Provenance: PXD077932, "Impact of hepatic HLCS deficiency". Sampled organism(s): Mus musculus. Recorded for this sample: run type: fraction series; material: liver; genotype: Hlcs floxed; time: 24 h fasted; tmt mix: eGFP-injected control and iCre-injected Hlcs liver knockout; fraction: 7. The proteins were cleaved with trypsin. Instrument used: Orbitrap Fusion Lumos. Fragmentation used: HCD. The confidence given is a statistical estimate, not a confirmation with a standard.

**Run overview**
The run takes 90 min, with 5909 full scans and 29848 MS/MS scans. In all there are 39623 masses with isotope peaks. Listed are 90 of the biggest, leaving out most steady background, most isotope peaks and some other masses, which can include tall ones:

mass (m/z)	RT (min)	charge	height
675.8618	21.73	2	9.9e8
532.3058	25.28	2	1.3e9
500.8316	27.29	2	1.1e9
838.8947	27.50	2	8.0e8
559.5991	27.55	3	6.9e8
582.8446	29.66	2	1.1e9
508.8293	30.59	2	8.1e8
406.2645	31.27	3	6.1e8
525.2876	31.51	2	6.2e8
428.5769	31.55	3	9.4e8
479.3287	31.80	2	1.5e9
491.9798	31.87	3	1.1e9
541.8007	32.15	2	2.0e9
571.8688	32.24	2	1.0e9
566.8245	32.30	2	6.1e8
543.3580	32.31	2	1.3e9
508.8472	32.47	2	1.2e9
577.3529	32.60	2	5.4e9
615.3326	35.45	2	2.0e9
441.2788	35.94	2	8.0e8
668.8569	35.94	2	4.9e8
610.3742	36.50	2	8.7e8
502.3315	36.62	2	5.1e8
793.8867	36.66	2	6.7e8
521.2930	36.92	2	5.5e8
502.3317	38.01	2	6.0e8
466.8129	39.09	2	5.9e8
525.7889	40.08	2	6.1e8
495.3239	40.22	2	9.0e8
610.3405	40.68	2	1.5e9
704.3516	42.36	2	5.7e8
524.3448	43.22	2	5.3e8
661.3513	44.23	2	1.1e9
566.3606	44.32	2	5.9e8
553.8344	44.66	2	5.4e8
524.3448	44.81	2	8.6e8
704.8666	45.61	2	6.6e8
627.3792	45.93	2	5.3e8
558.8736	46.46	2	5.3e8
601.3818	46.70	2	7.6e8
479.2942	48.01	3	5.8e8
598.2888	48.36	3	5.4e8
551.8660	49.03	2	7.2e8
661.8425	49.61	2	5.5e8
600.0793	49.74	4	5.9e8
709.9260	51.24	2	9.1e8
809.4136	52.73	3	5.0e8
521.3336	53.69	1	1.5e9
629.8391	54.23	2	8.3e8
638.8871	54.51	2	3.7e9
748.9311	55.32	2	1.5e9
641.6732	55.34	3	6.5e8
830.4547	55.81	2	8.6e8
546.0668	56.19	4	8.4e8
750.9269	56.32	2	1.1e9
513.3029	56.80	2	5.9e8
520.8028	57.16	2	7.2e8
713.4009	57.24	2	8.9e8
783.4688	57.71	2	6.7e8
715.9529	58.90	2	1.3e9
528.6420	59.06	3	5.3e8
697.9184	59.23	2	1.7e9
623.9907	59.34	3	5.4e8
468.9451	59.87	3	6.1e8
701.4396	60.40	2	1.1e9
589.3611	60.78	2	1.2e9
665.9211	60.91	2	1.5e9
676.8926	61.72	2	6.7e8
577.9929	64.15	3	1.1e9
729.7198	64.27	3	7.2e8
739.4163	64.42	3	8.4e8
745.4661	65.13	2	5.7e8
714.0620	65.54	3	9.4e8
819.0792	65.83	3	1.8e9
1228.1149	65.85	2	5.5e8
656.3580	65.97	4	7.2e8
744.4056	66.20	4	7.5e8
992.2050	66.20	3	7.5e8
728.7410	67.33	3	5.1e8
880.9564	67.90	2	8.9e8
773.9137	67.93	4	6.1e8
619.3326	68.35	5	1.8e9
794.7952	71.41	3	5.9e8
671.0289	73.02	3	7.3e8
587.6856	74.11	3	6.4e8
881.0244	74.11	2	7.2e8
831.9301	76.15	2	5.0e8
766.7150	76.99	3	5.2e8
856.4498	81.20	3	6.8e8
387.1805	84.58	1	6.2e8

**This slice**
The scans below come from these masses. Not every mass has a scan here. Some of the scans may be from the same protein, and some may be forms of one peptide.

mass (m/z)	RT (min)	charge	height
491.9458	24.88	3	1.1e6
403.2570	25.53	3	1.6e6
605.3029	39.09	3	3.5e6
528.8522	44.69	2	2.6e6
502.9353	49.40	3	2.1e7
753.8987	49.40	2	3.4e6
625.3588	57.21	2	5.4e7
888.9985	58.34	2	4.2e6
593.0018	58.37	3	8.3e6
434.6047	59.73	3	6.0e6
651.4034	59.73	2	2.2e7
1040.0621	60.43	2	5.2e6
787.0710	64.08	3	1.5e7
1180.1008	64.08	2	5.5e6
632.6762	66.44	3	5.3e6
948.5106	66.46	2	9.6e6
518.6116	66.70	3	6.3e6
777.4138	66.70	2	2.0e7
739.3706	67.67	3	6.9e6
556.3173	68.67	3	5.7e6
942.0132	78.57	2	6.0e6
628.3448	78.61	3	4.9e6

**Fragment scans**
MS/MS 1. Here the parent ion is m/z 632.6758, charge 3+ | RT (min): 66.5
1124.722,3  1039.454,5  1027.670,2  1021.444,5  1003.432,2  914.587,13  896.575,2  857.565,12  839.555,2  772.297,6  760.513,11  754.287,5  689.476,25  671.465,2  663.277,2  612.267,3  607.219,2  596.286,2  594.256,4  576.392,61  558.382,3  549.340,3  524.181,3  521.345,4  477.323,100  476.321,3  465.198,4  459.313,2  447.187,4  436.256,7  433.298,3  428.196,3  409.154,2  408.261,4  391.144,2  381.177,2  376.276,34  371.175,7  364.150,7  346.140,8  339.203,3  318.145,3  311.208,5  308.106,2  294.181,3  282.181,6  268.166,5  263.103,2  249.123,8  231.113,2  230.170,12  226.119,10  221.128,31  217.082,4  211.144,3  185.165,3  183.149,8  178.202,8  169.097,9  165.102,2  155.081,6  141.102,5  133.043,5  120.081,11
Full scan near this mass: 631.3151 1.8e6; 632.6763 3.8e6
Candidate peptides:
* TFDTFC[Carbamidomethyl]PLGPALVTK[TMT6plex] | 99%
Labelled peaks:
immonium F 120.081
immonium C(cam) 133.043
int(PA-CO) 141.102
int(GP) 155.081
int(PA) 169.097
int(PL-CO) 183.149
int(PL) 211.144
int(DT) 217.082
a(2)+ 221.128
int(GPA) 226.119
cleaved tag 230.170
b(2)-H2O+ 231.113
b(2)+ 249.123
int(FD) 263.103
int(PLG) 268.166
int(PAL) 282.181
int(FC[Carbamidomethyl]) 308.106
int(LGPA) 339.203
b(3)-H2O+ 346.140
b(3)+ 364.150
int(C[Carbamidomethyl]PL) 371.175
y(1)+ 376.276
int(TFC[Carbamidomethyl]-H2O) 391.144
int(TFC[Carbamidomethyl]) 409.154
int(C[Carbamidomethyl]PLG) 428.196
int(PLGPA) 436.256
b(4)-H2O+ 447.187
y(2)-H2O+ 459.313
b(4)+ 465.198
y(2)+ 477.323
int(DTFC[Carbamidomethyl]) 524.181
int(PLGPAL) 549.340
y(3)-H2O+ 558.382
y(3)+ 576.392
b(5)-H2O+ 594.256
b(5)+ 612.267
y(4)-H2O+ 671.465
y(4)+ 689.476
b(6)-H2O+ 754.287
y(5)+ 760.513
b(6)+ 772.297
y(6)-H2O+ 839.555
y(6)+ 857.565
y(7)-H2O+ 896.575
y(7)+ 914.587
b(9)-H2O+ 1021.444
y(8)+ 1027.670
b(9)+ 1039.454
y(9)+ 1124.722

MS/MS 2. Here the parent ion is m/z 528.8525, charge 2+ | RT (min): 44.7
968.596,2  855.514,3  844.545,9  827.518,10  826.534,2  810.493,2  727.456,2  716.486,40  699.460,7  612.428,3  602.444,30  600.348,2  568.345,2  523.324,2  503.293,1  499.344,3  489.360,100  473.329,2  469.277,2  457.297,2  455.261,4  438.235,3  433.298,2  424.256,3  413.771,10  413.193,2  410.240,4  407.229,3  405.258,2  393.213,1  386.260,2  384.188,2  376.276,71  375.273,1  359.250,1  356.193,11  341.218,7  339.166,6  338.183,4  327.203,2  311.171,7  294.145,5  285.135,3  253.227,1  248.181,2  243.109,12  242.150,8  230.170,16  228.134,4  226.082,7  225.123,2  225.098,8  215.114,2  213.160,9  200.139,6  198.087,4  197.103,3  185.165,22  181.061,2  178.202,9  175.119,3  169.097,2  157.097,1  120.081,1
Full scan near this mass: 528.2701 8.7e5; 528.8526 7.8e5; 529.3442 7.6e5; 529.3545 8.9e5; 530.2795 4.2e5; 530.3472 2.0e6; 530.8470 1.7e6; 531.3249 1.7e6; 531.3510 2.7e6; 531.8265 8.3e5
Candidate peptides:
* VLQNIIK[TMT6plex] | 50%
* VLQNLLK[TMT6plex] | 50%
Labelled peaks (first sequence):
a(2)+ 185.165
int(NI-CO) 200.139
b(2)+ 213.160
int(QN-CO) 215.114
int(NI) 228.134
cleaved tag 230.170
int(LQ) 242.150
int(QN) 243.109
b(3)+ 341.218
int(LQN) 356.193
y(1)-NH3+ 359.250
y(1)+ 376.276
b(4)-NH3+ 438.235
b(4)+ 455.261
int(LQNI) 469.277
y(2)+ 489.360
b(5)+ 568.345
y(3)+ 602.444
y(4)-NH3+ 699.460
y(4)+ 716.486
y(5)-NH3+ 827.518
y(5)+ 844.545

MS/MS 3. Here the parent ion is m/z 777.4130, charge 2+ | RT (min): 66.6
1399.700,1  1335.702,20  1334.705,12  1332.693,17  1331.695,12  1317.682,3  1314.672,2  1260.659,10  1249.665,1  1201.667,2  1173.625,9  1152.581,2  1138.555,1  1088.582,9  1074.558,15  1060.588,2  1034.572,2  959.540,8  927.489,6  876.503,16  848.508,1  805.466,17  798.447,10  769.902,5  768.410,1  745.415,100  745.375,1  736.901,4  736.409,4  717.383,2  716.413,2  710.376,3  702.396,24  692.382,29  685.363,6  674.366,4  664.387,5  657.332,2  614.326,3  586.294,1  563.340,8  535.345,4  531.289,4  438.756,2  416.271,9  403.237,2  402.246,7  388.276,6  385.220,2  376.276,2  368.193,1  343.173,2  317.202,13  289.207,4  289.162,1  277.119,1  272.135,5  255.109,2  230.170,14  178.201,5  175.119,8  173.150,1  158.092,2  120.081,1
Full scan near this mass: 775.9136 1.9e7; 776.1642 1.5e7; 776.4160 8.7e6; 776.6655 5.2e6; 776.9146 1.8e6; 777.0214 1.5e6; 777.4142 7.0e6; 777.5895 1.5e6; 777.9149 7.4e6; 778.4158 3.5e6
Candidate peptides:
* [TMT6plex]-SVFEIAM[Oxidation]ELNR | 99%
Labelled peaks:
immonium F 120.081
y(1)-NH3+ 158.092
y(1)+ 175.119
cleaved tag 230.170
y(2)-NH3+ 272.135
y(2)+ 289.162
a(1)+ 289.207
b(1)+ 317.202
y(3)-NH3+ 385.220
a(2)+ 388.276
y(3)+ 402.246
b(2)+ 416.271
y(4)+ 531.289
a(3)+ 535.345
b(3)+ 563.340
y(5)-CH4SO+ 614.326
a(4)+ 664.387
b(4)-H2O+ 674.366
y(6)-CH4SO+ 685.363
b(4)+ 692.382
precursor-CH4SO++ 745.415
precursor-H2O++ 768.410
y(7)-CH4SO+ 798.447
b(5)+ 805.466
a(6)+ 848.508
b(6)+ 876.503
y(8)-CH4SO+ 927.489
b(7)-CH4SO+ 959.540
y(9)-CH4SO+ 1074.558
b(8)-CH4SO+ 1088.582
y(9)+ 1138.555
b(8)+ 1152.581
y(10)-CH4SO+ 1173.625
b(9)-CH4SO+ 1201.667

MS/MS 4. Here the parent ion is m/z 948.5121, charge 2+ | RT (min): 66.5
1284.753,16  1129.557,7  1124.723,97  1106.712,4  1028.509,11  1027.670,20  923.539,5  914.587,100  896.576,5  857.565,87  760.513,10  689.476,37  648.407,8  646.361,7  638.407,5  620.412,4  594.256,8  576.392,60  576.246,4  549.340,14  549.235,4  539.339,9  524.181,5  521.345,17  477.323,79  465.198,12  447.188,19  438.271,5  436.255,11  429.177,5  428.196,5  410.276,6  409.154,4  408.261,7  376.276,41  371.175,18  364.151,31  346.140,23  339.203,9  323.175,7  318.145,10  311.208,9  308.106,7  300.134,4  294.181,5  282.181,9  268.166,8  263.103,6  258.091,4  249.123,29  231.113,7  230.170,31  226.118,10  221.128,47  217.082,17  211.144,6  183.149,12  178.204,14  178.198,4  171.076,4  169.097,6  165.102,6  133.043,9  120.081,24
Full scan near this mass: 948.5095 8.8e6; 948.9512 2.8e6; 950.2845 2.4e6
The same neutral mass as scan 1, at another charge and at about the same time. Recurring here: that scan's y(2)+, y(3)+, y(4)+, y(5)+, y(6)+, y(7)+, y(8)+ and y(9)+.
Candidate peptides:
* TFDTFC[Carbamidomethyl]PLGPALVTK[TMT6plex] | 99%
Labelled peaks:
immonium F 120.081
immonium C(cam) 133.043
int(PA) 169.097
int(PL-CO) 183.149
int(PL) 211.144
int(DT) 217.082
a(2)+ 221.128
int(GPA) 226.118
cleaved tag 230.170
b(2)-H2O+ 231.113
b(2)+ 249.123
int(C[Carbamidomethyl]P) 258.091
int(FD) 263.103
int(PLG) 268.166
int(PAL) 282.181
int(FC[Carbamidomethyl]) 308.106
int(LGPA) 339.203
b(3)-H2O+ 346.140
b(3)+ 364.151
int(C[Carbamidomethyl]PL) 371.175
y(1)+ 376.276
int(TFC[Carbamidomethyl]) 409.154
int(C[Carbamidomethyl]PLG) 428.196
int(PLGPA) 436.255
b(4)-H2O+ 447.188
b(4)+ 465.198
y(2)+ 477.323
int(DTFC[Carbamidomethyl]) 524.181
int(PLGPAL) 549.340
y(3)+ 576.392
b(5)-H2O+ 594.256
y(4)+ 689.476
y(5)+ 760.513
y(6)+ 857.565
y(7)-H2O+ 896.576
y(7)+ 914.587
y(8)+ 1027.670
y(9)-H2O+ 1106.712
y(9)+ 1124.723
y(10)+ 1284.753

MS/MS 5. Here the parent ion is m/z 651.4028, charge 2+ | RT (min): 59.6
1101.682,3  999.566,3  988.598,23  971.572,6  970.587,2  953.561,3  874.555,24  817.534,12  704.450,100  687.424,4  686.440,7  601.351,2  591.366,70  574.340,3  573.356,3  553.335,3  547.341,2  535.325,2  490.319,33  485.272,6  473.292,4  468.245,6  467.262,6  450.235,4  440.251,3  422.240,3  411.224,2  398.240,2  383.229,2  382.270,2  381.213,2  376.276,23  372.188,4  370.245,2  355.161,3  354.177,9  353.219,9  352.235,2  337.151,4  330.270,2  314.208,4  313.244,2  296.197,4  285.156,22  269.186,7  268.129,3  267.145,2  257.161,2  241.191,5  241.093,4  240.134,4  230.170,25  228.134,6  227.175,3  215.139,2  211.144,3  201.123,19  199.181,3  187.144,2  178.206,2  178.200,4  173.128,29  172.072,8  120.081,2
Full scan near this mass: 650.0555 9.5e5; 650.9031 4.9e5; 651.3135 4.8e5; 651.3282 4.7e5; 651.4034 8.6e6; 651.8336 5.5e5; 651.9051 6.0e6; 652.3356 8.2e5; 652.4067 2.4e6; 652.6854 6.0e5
Candidate peptides:
* SLINGILTNK[TMT6plex] | 99%
Labelled peaks:
int(NG) 172.072
a(2)+ 173.128
int(LT-CO) 187.144
int(LI-CO) 199.181
b(2)+ 201.123
int(LT) 215.139
int(LI) 227.175
int(IN) 228.134
cleaved tag 230.170
int(ING) 285.156
b(3)-H2O+ 296.197
b(3)+ 314.208
y(1)+ 376.276
int(LING) 398.240
b(4)-NH3+ 411.224
b(5)-H2O+ 467.262
b(5)-NH3+ 468.245
y(2)-NH3+ 473.292
b(5)+ 485.272
y(2)+ 490.319
y(3)-H2O+ 573.356
y(3)-NH3+ 574.340
y(3)+ 591.366
y(4)-H2O+ 686.440
y(4)-NH3+ 687.424
y(4)+ 704.450
y(5)+ 817.534
y(6)+ 874.555
y(7)-H2O+ 970.587
y(7)-NH3+ 971.572
y(7)+ 988.598
y(8)+ 1101.682

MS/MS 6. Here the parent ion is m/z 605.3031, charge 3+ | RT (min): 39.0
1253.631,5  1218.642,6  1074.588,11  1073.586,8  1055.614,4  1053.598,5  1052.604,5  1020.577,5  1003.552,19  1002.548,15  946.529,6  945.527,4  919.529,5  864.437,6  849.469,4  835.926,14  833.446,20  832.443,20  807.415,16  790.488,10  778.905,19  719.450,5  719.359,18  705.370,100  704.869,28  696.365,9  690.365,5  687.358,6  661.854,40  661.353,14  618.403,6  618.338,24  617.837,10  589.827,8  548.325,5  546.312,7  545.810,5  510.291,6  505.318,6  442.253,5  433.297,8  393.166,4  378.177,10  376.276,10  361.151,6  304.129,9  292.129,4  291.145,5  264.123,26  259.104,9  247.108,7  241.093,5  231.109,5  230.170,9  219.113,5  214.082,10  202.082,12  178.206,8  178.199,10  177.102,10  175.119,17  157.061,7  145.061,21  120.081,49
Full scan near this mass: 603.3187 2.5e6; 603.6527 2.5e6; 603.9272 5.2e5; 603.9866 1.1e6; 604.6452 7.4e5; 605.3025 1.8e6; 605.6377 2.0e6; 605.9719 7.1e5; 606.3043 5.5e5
Candidate peptides: no reliable match

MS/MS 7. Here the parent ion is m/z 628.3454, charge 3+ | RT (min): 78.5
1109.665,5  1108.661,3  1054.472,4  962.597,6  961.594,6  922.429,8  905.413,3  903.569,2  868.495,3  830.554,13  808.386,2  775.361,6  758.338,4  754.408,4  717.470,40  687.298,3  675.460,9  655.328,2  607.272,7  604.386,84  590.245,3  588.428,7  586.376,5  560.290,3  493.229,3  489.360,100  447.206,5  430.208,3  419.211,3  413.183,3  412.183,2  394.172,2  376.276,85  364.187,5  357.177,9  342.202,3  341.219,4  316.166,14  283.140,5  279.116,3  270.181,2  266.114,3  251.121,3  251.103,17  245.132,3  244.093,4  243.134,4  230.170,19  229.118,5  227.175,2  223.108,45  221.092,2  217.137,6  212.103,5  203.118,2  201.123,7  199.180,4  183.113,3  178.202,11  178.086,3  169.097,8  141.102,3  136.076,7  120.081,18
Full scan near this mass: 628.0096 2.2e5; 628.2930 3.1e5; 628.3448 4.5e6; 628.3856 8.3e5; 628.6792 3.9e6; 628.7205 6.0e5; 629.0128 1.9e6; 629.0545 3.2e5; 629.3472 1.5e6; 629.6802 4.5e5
Candidate peptides:
* SYLENPAFMLLDLK[TMT6plex] | 99%
Labelled peaks:
immonium F 120.081
immonium Y 136.076
int(PA-CO) 141.102
int(PA) 169.097
int(LL-CO) 199.180
int(LD-CO) 201.123
int(NP) 212.103
int(ML-CO) 217.137
a(2)+ 223.108
int(LL) 227.175
int(LD) 229.118
cleaved tag 230.170
int(LE) 243.134
int(EN) 244.093
int(ML) 245.132
b(2)+ 251.103
int(FM-CO) 251.121
int(FM) 279.116
int(NPA) 283.140
int(PAF) 316.166
int(LLD) 342.202
int(LEN) 357.177
b(3)+ 364.187
y(1)+ 376.276
int(ENPA) 412.183
int(NPAF) 430.208
int(PAFM) 447.206
y(2)+ 489.360
b(4)+ 493.229
int(PAFML) 560.290
y(3)-H2O+ 586.376
b(5)-NH3+ 590.245
y(3)+ 604.386
b(5)+ 607.272
b(6)-NH3+ 687.298
y(4)+ 717.470
b(7)-NH3+ 758.338
b(7)+ 775.361
y(5)+ 830.554
b(8)+ 922.429
y(6)+ 961.594
y(6)+ isotope 962.597
y(7)+ 1108.661

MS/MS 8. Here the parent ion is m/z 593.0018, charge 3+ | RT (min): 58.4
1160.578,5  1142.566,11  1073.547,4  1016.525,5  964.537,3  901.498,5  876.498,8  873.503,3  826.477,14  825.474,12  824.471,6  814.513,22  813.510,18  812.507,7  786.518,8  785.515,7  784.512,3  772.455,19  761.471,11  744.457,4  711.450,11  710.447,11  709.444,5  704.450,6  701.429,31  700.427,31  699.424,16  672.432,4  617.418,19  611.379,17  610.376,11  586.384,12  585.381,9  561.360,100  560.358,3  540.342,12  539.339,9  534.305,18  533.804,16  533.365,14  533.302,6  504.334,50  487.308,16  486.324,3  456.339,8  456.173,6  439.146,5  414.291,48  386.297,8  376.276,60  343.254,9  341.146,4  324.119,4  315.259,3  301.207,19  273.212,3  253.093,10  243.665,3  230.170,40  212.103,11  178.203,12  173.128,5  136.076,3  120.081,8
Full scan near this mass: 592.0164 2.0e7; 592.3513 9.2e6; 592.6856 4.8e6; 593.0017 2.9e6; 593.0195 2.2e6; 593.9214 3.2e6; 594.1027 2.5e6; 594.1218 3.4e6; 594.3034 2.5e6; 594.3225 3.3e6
Candidate peptides:
* [TMT6plex]-ALFPNEDGSLQK[TMT6plex] | 99%
Labelled peaks:
immonium F 120.081
int(PN) 212.103
cleaved tag 230.170
a(1)+ 273.212
b(1)+ 301.207
int(PNE) 341.146
y(1)+ 376.276
a(2)+ 386.297
b(2)+ 414.291
int(PNED) 456.173
y(2)-H2O+ 486.324
y(2)-NH3+ 487.308
y(2)+ 504.334
a(3)+ 533.365
b(3)+ 561.360
y(3)+ 617.418
y(4)+ 704.450
a(5)+ 744.457
y(5)+ 761.471
b(5)+ 772.455
a(6)+ 873.503
y(6)+ 876.498
b(6)+ 901.498
b(7)+ 1016.525
b(8)+ 1073.547
b(9)-H2O+ 1142.566
b(9)+ 1160.578

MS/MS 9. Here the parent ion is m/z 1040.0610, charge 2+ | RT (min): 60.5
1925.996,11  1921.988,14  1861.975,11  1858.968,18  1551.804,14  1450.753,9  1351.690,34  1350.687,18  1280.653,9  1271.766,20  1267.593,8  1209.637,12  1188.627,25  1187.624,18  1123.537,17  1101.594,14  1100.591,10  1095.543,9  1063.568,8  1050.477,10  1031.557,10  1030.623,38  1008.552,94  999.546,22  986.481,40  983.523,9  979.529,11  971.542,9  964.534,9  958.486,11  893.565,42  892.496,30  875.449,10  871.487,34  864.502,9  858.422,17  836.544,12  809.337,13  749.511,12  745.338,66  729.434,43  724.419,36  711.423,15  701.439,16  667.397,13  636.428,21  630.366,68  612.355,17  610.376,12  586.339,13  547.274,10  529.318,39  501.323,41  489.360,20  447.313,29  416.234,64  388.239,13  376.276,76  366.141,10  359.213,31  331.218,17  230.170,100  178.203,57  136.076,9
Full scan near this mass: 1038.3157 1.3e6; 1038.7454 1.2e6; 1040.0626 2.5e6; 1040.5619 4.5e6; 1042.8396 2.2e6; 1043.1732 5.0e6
Candidate peptides:
* [TMT6plex]-EGITVYSTQFGGYAK[TMT6plex] | 99%
Labelled peaks:
immonium Y 136.076
cleaved tag 230.170
a(1)+ 331.218
b(1)+ 359.213
y(1)+ 376.276
a(2)+ 388.239
b(2)+ 416.234
y(2)+ 447.313
a(3)+ 501.323
b(3)+ 529.318
y(3)+ 610.376
b(4)-H2O+ 612.355
b(4)+ 630.366
y(4)+ 667.397
a(5)+ 701.439
b(5)-H2O+ 711.423
y(5)+ 724.419
b(5)+ 729.434
a(6)+ 864.502
y(6)+ 871.487
b(6)+ 892.496
b(7)+ 979.529
y(7)+ 999.546
precursor-NH3++ 1031.557
y(8)+ 1100.591
y(9)+ 1187.624
y(9)+ isotope 1188.627
y(10)+ 1350.687
Likely interfering peptide: [TMT6plex]-GEMM[Oxidation]DLQHGSLFLK[TMT6plex] [z=2] - y(2)+ 489.360, b(3)+ 547.274, y(3)+ 636.428, y(4)+ 749.511, b(5)+ 809.337, y(5)+ 836.544, y(6)+ 893.565, y(7)+ 1030.623, b(7)+ 1050.477, y(9)+ 1271.766

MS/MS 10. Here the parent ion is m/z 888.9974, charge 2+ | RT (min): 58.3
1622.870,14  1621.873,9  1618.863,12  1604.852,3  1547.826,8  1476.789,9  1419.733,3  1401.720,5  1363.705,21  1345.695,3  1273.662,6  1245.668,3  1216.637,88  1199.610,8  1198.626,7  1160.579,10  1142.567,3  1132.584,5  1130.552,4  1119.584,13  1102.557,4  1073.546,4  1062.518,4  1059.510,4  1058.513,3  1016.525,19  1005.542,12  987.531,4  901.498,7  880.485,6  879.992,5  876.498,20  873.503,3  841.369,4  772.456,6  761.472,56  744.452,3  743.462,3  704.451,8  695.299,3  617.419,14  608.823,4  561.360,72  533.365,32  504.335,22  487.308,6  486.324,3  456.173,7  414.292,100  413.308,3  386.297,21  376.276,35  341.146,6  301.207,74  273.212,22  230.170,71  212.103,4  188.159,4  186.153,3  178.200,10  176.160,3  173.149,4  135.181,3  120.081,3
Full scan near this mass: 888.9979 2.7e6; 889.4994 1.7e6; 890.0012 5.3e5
Same neutral mass as scan 8, at another charge and at about the same time. Shared peaks include scan 8's b(8)+, b(9)+, y(1)+, y(2)+, y(3)+, y(4)+, y(5)+ and y(6)+.
Candidate peptides:
* [TMT6plex]-ALFPNEDGSLQK[TMT6plex] | 99%
Labelled peaks:
immonium F 120.081
int(PN) 212.103
cleaved tag 230.170
a(1)+ 273.212
b(1)+ 301.207
int(PNE) 341.146
y(1)+ 376.276
a(2)+ 386.297
b(2)+ 414.292
int(PNED) 456.173
y(2)-H2O+ 486.324
y(2)-NH3+ 487.308
y(2)+ 504.335
a(3)+ 533.365
b(3)+ 561.360
y(9)++ 608.823
y(3)+ 617.419
y(4)+ 704.451
y(5)-H2O+ 743.462
y(5)-NH3+ 744.452
y(5)+ 761.472
b(5)+ 772.456
a(6)+ 873.503
y(6)+ 876.498
precursor-H2O++ 879.992
precursor-NH3++ 880.485
b(6)+ 901.498
y(7)-H2O+ 987.531
y(7)+ 1005.542
b(7)+ 1016.525
b(8)+ 1073.546
y(8)-NH3+ 1102.557
y(8)+ 1119.584
a(9)+ 1132.584
b(9)-H2O+ 1142.567
b(9)+ 1160.579
y(9)-H2O+ 1198.626
y(9)-NH3+ 1199.610
y(9)+ 1216.637
a(10)+ 1245.668
b(10)+ 1273.662
y(10)-H2O+ 1345.695
y(10)+ 1363.705
b(11)+ 1401.720
y(11)+ 1476.789

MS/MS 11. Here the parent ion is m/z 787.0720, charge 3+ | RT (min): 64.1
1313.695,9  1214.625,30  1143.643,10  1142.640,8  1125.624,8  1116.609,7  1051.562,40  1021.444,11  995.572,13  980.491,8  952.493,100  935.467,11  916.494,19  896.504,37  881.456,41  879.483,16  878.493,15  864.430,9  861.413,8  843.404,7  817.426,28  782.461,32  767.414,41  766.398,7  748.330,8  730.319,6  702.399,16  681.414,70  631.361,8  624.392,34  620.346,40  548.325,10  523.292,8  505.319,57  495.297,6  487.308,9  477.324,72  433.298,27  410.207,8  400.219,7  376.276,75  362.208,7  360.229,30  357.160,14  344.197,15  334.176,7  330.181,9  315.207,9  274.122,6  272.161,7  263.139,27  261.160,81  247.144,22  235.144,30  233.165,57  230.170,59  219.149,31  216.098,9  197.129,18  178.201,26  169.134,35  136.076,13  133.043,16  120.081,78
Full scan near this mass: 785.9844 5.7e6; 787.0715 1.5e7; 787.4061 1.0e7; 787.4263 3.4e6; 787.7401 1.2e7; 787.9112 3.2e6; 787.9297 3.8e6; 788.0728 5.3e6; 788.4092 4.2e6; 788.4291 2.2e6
Candidate peptides:
* TGIQTSC[Carbamidomethyl]LC[Carbamidomethyl]PVFVNTGFTK[TMT6plex] | 99%
Labelled peaks:
immonium F 120.081
immonium C(cam) 133.043
cleaved tag 230.170
b(3)+ 272.161
int(PVF) 344.197
int(C[Carbamidomethyl]PV) 357.160
y(1)+ 376.276
b(4)+ 400.219
y(2)+ 477.324
y(3)+ 624.392
y(4)+ 681.414
b(7)-H2O+ 730.319
b(7)+ 748.330
y(5)+ 782.461
b(8)-H2O+ 843.404
b(8)+ 861.413
y(6)-H2O+ 878.493
y(6)-NH3+ 879.483
y(6)+ 896.504
y(15)++ 980.491
y(7)+ 995.572
b(9)+ 1021.444
y(8)-NH3+ 1125.624
y(8)+ 1142.640
y(8)+ isotope 1143.643

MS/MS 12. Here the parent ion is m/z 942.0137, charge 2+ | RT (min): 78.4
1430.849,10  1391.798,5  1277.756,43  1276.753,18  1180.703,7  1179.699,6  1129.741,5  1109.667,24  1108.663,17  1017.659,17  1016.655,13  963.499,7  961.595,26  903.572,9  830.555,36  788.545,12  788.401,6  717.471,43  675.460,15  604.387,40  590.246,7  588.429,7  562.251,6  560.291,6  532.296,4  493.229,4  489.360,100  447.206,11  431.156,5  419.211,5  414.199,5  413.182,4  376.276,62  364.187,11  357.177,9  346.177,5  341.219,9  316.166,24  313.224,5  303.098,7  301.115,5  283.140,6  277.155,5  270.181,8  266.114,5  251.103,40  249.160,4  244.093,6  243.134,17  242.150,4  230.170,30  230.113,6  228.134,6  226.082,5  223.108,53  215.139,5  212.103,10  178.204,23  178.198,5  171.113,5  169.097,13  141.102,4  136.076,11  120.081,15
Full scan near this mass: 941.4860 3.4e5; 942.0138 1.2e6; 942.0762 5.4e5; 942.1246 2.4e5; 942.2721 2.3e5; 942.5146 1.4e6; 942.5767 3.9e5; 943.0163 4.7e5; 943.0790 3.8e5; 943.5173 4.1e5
The same neutral mass as scan 7, at another charge and at about the same time. The peaks in common include that scan's b(4)+, y(1)+, y(2)+, y(3)+, y(4)+, y(5)+, y(6)+ and y(7)+.
Candidate peptides:
* SYLENPAFMLLDLK[TMT6plex] | 99%
Labelled peaks:
immonium F 120.081
immonium Y 136.076
int(PA-CO) 141.102
int(PA) 169.097
int(NP) 212.103
int(LE-CO) 215.139
a(2)+ 223.108
int(EN-H2O) 226.082
cleaved tag 230.170
int(LE) 243.134
int(EN) 244.093
int(YL-CO) 249.160
b(2)+ 251.103
int(YL) 277.155
int(NPA) 283.140
int(PAF) 316.166
b(3)-H2O+ 346.177
int(LEN) 357.177
b(3)+ 364.187
y(1)+ 376.276
int(PAFM) 447.206
y(2)+ 489.360
b(4)+ 493.229
int(PAFML) 560.291
b(5)-NH3+ 590.246
y(3)+ 604.387
y(4)+ 717.471
y(5)+ 830.555
y(6)+ 961.595
y(7)+ 1108.663
y(8)+ 1179.699
y(8)+ isotope 1180.703
y(9)+ 1276.753

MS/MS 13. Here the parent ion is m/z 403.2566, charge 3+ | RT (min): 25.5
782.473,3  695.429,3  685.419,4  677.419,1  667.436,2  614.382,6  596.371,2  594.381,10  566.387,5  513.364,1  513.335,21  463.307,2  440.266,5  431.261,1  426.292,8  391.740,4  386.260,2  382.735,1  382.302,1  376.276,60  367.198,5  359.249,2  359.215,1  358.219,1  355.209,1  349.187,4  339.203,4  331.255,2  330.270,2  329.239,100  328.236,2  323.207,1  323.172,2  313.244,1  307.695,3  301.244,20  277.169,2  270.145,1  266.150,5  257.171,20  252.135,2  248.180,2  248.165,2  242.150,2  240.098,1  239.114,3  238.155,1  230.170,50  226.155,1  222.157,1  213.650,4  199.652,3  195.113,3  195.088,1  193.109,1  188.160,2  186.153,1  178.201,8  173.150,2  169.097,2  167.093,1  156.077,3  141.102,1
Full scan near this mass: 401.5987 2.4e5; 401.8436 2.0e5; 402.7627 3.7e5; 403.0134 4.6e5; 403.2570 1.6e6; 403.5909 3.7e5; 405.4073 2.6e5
Candidate peptides:
* [TMT6plex]-VPPATHK[TMT6plex] | 99%
Labelled peaks:
int(PA-CO) 141.102
int(PA) 169.097
int(PP) 195.113
cleaved tag 230.170
int(TH) 239.114
int(PAT-H2O) 252.135
y(2)++ 257.171
int(PPA) 266.150
int(PAT) 270.145
a(1)+ 301.244
y(3)++ 307.695
b(1)+ 329.239
y(1)-NH3+ 359.249
int(PPAT) 367.198
y(1)+ 376.276
y(5)-H2O++ 382.735
y(5)++ 391.740
b(2)+ 426.292
y(6)-H2O++ 431.261
y(6)++ 440.266
y(2)+ 513.335
a(4)+ 566.387
b(4)+ 594.381
y(3)-H2O+ 596.371
y(3)+ 614.382
a(5)+ 667.436
b(5)-H2O+ 677.419
y(4)+ 685.419
b(5)+ 695.429
y(5)+ 782.473

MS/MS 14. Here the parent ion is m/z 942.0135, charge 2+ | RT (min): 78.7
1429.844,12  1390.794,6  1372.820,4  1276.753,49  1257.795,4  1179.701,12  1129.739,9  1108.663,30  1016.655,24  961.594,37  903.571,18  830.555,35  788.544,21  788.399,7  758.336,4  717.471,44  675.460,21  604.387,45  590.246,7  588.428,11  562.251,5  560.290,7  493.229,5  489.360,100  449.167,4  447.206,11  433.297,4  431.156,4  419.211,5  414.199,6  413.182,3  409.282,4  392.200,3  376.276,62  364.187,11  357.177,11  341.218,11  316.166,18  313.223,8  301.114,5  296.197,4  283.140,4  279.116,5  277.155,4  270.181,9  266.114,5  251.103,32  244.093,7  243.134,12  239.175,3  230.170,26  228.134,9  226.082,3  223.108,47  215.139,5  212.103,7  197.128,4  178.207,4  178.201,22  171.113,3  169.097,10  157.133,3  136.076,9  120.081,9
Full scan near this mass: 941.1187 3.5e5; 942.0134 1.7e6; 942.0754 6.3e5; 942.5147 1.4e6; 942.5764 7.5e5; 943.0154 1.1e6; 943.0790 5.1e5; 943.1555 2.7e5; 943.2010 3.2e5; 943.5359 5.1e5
Same precursor as scan 12 and at about the same time. Recurring here: scan 12's y(2)+, y(3)+, y(4)+, y(5)+, y(6)+, y(7)+, y(8)+ and y(9)+.
Candidate peptides:
* SYLENPAFMLLDLK[TMT6plex] | 99%
Labelled peaks:
immonium F 120.081
immonium Y 136.076
int(PA) 169.097
int(NP) 212.103
int(LE-CO) 215.139
a(2)+ 223.108
int(EN-H2O) 226.082
cleaved tag 230.170
int(LE) 243.134
int(EN) 244.093
b(2)+ 251.103
int(YL) 277.155
int(FM) 279.116
int(NPA) 283.140
int(PAF) 316.166
int(LEN) 357.177
b(3)+ 364.187
y(1)+ 376.276
int(FML) 392.200
int(PAFM) 447.206
y(2)+ 489.360
b(4)+ 493.229
int(PAFML) 560.290
b(5)-NH3+ 590.246
y(3)+ 604.387
y(4)+ 717.471
b(7)-NH3+ 758.336
y(5)+ 830.555
y(6)+ 961.594
y(7)+ 1108.663
y(8)+ 1179.701
y(9)+ 1276.753
y(10)+ 1390.794

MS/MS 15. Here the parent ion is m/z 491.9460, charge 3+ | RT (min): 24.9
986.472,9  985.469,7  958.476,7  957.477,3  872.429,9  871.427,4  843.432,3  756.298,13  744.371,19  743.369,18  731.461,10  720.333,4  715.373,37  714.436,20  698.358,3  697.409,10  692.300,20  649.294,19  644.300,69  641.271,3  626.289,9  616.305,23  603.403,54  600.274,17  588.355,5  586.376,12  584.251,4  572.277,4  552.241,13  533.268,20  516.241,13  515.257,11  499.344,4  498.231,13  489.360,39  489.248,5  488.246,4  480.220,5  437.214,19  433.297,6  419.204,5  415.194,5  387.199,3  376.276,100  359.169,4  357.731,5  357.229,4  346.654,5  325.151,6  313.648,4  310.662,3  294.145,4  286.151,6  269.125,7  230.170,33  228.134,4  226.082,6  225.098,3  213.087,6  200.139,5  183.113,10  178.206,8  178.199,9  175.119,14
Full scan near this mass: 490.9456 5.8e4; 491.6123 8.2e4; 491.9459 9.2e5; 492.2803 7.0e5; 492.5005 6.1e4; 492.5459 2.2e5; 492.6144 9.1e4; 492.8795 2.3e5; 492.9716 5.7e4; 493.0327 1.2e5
Candidate peptides:
* ERETQVQNLK[TMT6plex] | 99%
Labelled peaks:
int(QV-CO) 200.139
int(QV) 228.134
cleaved tag 230.170
b(2)-NH3+ 269.125
b(2)+ 286.151
b(5)-H2O++ 313.648
y(1)+ 376.276
a(3)+ 387.199
b(3)+ 415.194
a(4)+ 488.246
y(2)+ 489.360
b(4)-H2O+ 498.231
int(RETQ) 515.257
b(4)+ 516.241
y(3)-NH3+ 586.376
y(3)+ 603.403
a(5)+ 616.305
b(5)-H2O+ 626.289
b(5)+ 644.300
y(4)-NH3+ 714.436
a(6)+ 715.373
y(4)+ 731.461
b(6)+ 743.369
a(7)+ 843.432
b(7)+ 871.427
a(8)+ 957.477
b(8)+ 985.469

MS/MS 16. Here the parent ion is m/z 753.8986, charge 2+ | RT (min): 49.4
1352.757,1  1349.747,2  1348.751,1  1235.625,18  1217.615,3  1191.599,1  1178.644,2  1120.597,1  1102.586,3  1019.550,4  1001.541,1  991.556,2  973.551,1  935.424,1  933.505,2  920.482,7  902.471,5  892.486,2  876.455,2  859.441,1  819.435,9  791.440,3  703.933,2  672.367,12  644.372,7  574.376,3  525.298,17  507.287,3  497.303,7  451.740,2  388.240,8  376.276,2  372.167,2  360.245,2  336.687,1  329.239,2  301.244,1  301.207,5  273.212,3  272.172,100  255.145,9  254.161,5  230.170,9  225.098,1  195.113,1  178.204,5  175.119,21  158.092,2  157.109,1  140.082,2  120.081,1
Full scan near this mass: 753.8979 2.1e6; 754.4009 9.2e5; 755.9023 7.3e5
Candidate peptides:
* [TMT6plex]-ASHFFTVTDPR | 99%
Labelled peaks:
immonium F 120.081
y(1)-H2O+ 157.109
y(1)-NH3+ 158.092
y(1)+ 175.119
int(SH) 225.098
cleaved tag 230.170
y(2)-H2O+ 254.161
y(2)-NH3+ 255.145
y(2)+ 272.172
a(1)+ 273.212
b(1)+ 301.207
a(2)+ 360.245
int(SHF) 372.167
b(2)+ 388.240
b(6)-H2O++ 451.740
a(3)+ 497.303
b(3)-H2O+ 507.287
b(3)+ 525.298
a(4)+ 644.372
b(4)+ 672.367
a(5)+ 791.440
b(5)+ 819.435
a(6)+ 892.486
b(6)-H2O+ 902.471
b(6)+ 920.482
a(7)+ 991.556
b(7)-H2O+ 1001.541
b(7)+ 1019.550
b(8)-H2O+ 1102.586
b(8)+ 1120.597
b(9)-H2O+ 1217.615
b(9)+ 1235.625

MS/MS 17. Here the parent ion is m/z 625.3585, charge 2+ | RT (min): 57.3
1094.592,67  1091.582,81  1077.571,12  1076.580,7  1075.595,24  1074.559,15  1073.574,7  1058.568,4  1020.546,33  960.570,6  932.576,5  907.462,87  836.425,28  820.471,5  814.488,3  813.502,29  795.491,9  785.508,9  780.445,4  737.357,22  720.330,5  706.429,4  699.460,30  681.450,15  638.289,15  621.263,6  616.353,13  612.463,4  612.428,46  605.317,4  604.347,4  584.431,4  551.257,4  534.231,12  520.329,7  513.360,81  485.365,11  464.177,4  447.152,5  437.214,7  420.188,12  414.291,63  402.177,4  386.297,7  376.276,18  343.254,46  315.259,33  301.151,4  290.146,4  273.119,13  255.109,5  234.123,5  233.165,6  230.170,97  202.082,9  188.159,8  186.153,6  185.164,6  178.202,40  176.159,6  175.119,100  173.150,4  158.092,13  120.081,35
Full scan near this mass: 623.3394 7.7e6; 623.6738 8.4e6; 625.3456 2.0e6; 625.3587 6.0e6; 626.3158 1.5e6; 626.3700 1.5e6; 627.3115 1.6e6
Candidate peptides:
* [TMT6plex]-LAVVSNFDR | 99%
Labelled peaks:
immonium F 120.081
y(1)-NH3+ 158.092
y(1)+ 175.119
int(SN) 202.082
cleaved tag 230.170
y(2)-NH3+ 273.119
y(2)+ 290.146
int(VSN) 301.151
a(1)+ 315.259
b(1)+ 343.254
a(2)+ 386.297
b(2)+ 414.291
y(3)-NH3+ 420.188
y(3)+ 437.214
int(SNFD) 464.177
a(3)+ 485.365
b(3)+ 513.360
y(4)-NH3+ 534.231
y(4)+ 551.257
a(4)+ 584.431
b(4)+ 612.428
precursor-H2O++ 616.353
y(5)-NH3+ 621.263
y(5)+ 638.289
b(5)-H2O+ 681.450
b(5)+ 699.460
y(6)-NH3+ 720.330
y(6)+ 737.357
a(6)+ 785.508
b(6)-H2O+ 795.491
b(6)+ 813.502
y(7)+ 836.425
y(8)+ 907.462
a(7)+ 932.576
b(7)+ 960.570
b(8)-NH3+ 1058.568
b(8)+ 1075.595

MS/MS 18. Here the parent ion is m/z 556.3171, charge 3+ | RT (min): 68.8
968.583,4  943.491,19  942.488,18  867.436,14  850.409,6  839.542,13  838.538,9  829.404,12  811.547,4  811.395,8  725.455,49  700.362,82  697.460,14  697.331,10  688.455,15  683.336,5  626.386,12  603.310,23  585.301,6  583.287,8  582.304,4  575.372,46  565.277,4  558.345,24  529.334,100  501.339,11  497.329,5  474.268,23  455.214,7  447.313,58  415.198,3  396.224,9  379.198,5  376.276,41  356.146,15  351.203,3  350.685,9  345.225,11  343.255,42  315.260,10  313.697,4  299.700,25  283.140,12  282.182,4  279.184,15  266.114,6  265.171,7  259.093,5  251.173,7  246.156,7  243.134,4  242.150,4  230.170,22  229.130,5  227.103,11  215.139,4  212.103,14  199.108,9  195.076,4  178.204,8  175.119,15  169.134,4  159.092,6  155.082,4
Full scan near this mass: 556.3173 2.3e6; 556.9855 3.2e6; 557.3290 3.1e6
Candidate peptides:
* [TMT6plex]-LWPVLEPEEVAR | 99%
Labelled peaks:
immonium W 159.092
y(1)+ 175.119
int(EP-CO) 199.108
int(LE-CO) 215.139
int(EP) 227.103
y(2)-NH3+ 229.130
cleaved tag 230.170
int(LE) 243.134
y(2)+ 246.156
int(EE) 259.093
a(1)+ 315.260
b(1)+ 343.255
y(3)+ 345.225
y(6)++ 350.685
int(EPE) 356.146
int(PEEV) 455.214
y(4)+ 474.268
a(2)+ 501.339
b(2)+ 529.334
y(5)-H2O+ 585.301
y(5)+ 603.310
b(3)+ 626.386
y(6)-NH3+ 683.336
a(4)+ 697.460
y(6)+ 700.362
b(4)+ 725.455
y(7)-H2O+ 811.395
y(7)+ 829.404
b(5)+ 838.538
y(8)+ 942.488
y(8)+ isotope 943.491

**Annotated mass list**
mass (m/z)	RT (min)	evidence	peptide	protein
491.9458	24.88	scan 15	ERETQVQNLK[TMT6plex]	Trip11
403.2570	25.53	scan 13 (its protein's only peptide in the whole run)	[TMT6plex]-VPPATHK[TMT6plex]	St13 (rests on one peptide)
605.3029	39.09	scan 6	unassigned	-
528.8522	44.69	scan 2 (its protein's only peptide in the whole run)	VLQNIIK[TMT6plex] (I or L uncertain)	Mon2 (or a close relative) (rests on one peptide)
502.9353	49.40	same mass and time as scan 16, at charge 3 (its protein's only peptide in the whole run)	[TMT6plex]-ASHFFTVTDPR	Sfxn1 (rests on one peptide)
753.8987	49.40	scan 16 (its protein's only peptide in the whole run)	[TMT6plex]-ASHFFTVTDPR	Sfxn1 (rests on one peptide)
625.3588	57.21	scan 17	[TMT6plex]-LAVVSNFDR	Hdhd3
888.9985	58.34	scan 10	[TMT6plex]-ALFPNEDGSLQK[TMT6plex]	Hebp1
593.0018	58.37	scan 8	[TMT6plex]-ALFPNEDGSLQK[TMT6plex]	Hebp1
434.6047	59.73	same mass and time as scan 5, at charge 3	SLINGILTNK[TMT6plex]	Hsd17b13
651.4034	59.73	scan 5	SLINGILTNK[TMT6plex]	Hsd17b13
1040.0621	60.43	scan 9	[TMT6plex]-EGITVYSTQFGGYAK[TMT6plex]	Hebp1
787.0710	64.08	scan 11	TGIQTSC[Carbamidomethyl]LC[Carbamidomethyl]PVFVNTGFTK[TMT6plex]	Hsd17b13
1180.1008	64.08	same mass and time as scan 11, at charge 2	TGIQTSC[Carbamidomethyl]LC[Carbamidomethyl]PVFVNTGFTK[TMT6plex]	Hsd17b13
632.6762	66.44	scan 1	TFDTFC[Carbamidomethyl]PLGPALVTK[TMT6plex]	Fahd2a
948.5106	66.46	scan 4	TFDTFC[Carbamidomethyl]PLGPALVTK[TMT6plex]	Fahd2a
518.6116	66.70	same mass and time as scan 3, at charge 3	[TMT6plex]-SVFEIAM[Oxidation]ELNR	Dbt
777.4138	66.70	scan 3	[TMT6plex]-SVFEIAM[Oxidation]ELNR	Dbt
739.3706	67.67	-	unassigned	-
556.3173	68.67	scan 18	[TMT6plex]-LWPVLEPEEVAR	Hsd17b13
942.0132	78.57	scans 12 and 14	SYLENPAFMLLDLK[TMT6plex]	Dbt
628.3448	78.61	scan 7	SYLENPAFMLLDLK[TMT6plex]	Dbt

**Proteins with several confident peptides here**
- Scans 3, 7, 12 and 14: 2 peptides of Lipoamide acyltransferase component of branched-chain alpha-keto acid dehydrogenase complex, mitochondrial (Dbt, P53395). These scans cover residues 366-376 and 469-482 of its 482 residues.
- Scans 5, 11 and 18: 3 peptides of 17-beta-hydroxysteroid dehydrogenase 13 (Hsd17b13, Q8VCR2). These scans cover residues 209-227 and 233-254 of its 304 residues.
- Scans 8, 9 and 10: 2 peptides of Heme-binding protein 1 (Hebp1, Q9R257). These scans cover residues 85-96 and 126-140 of its 190 residues.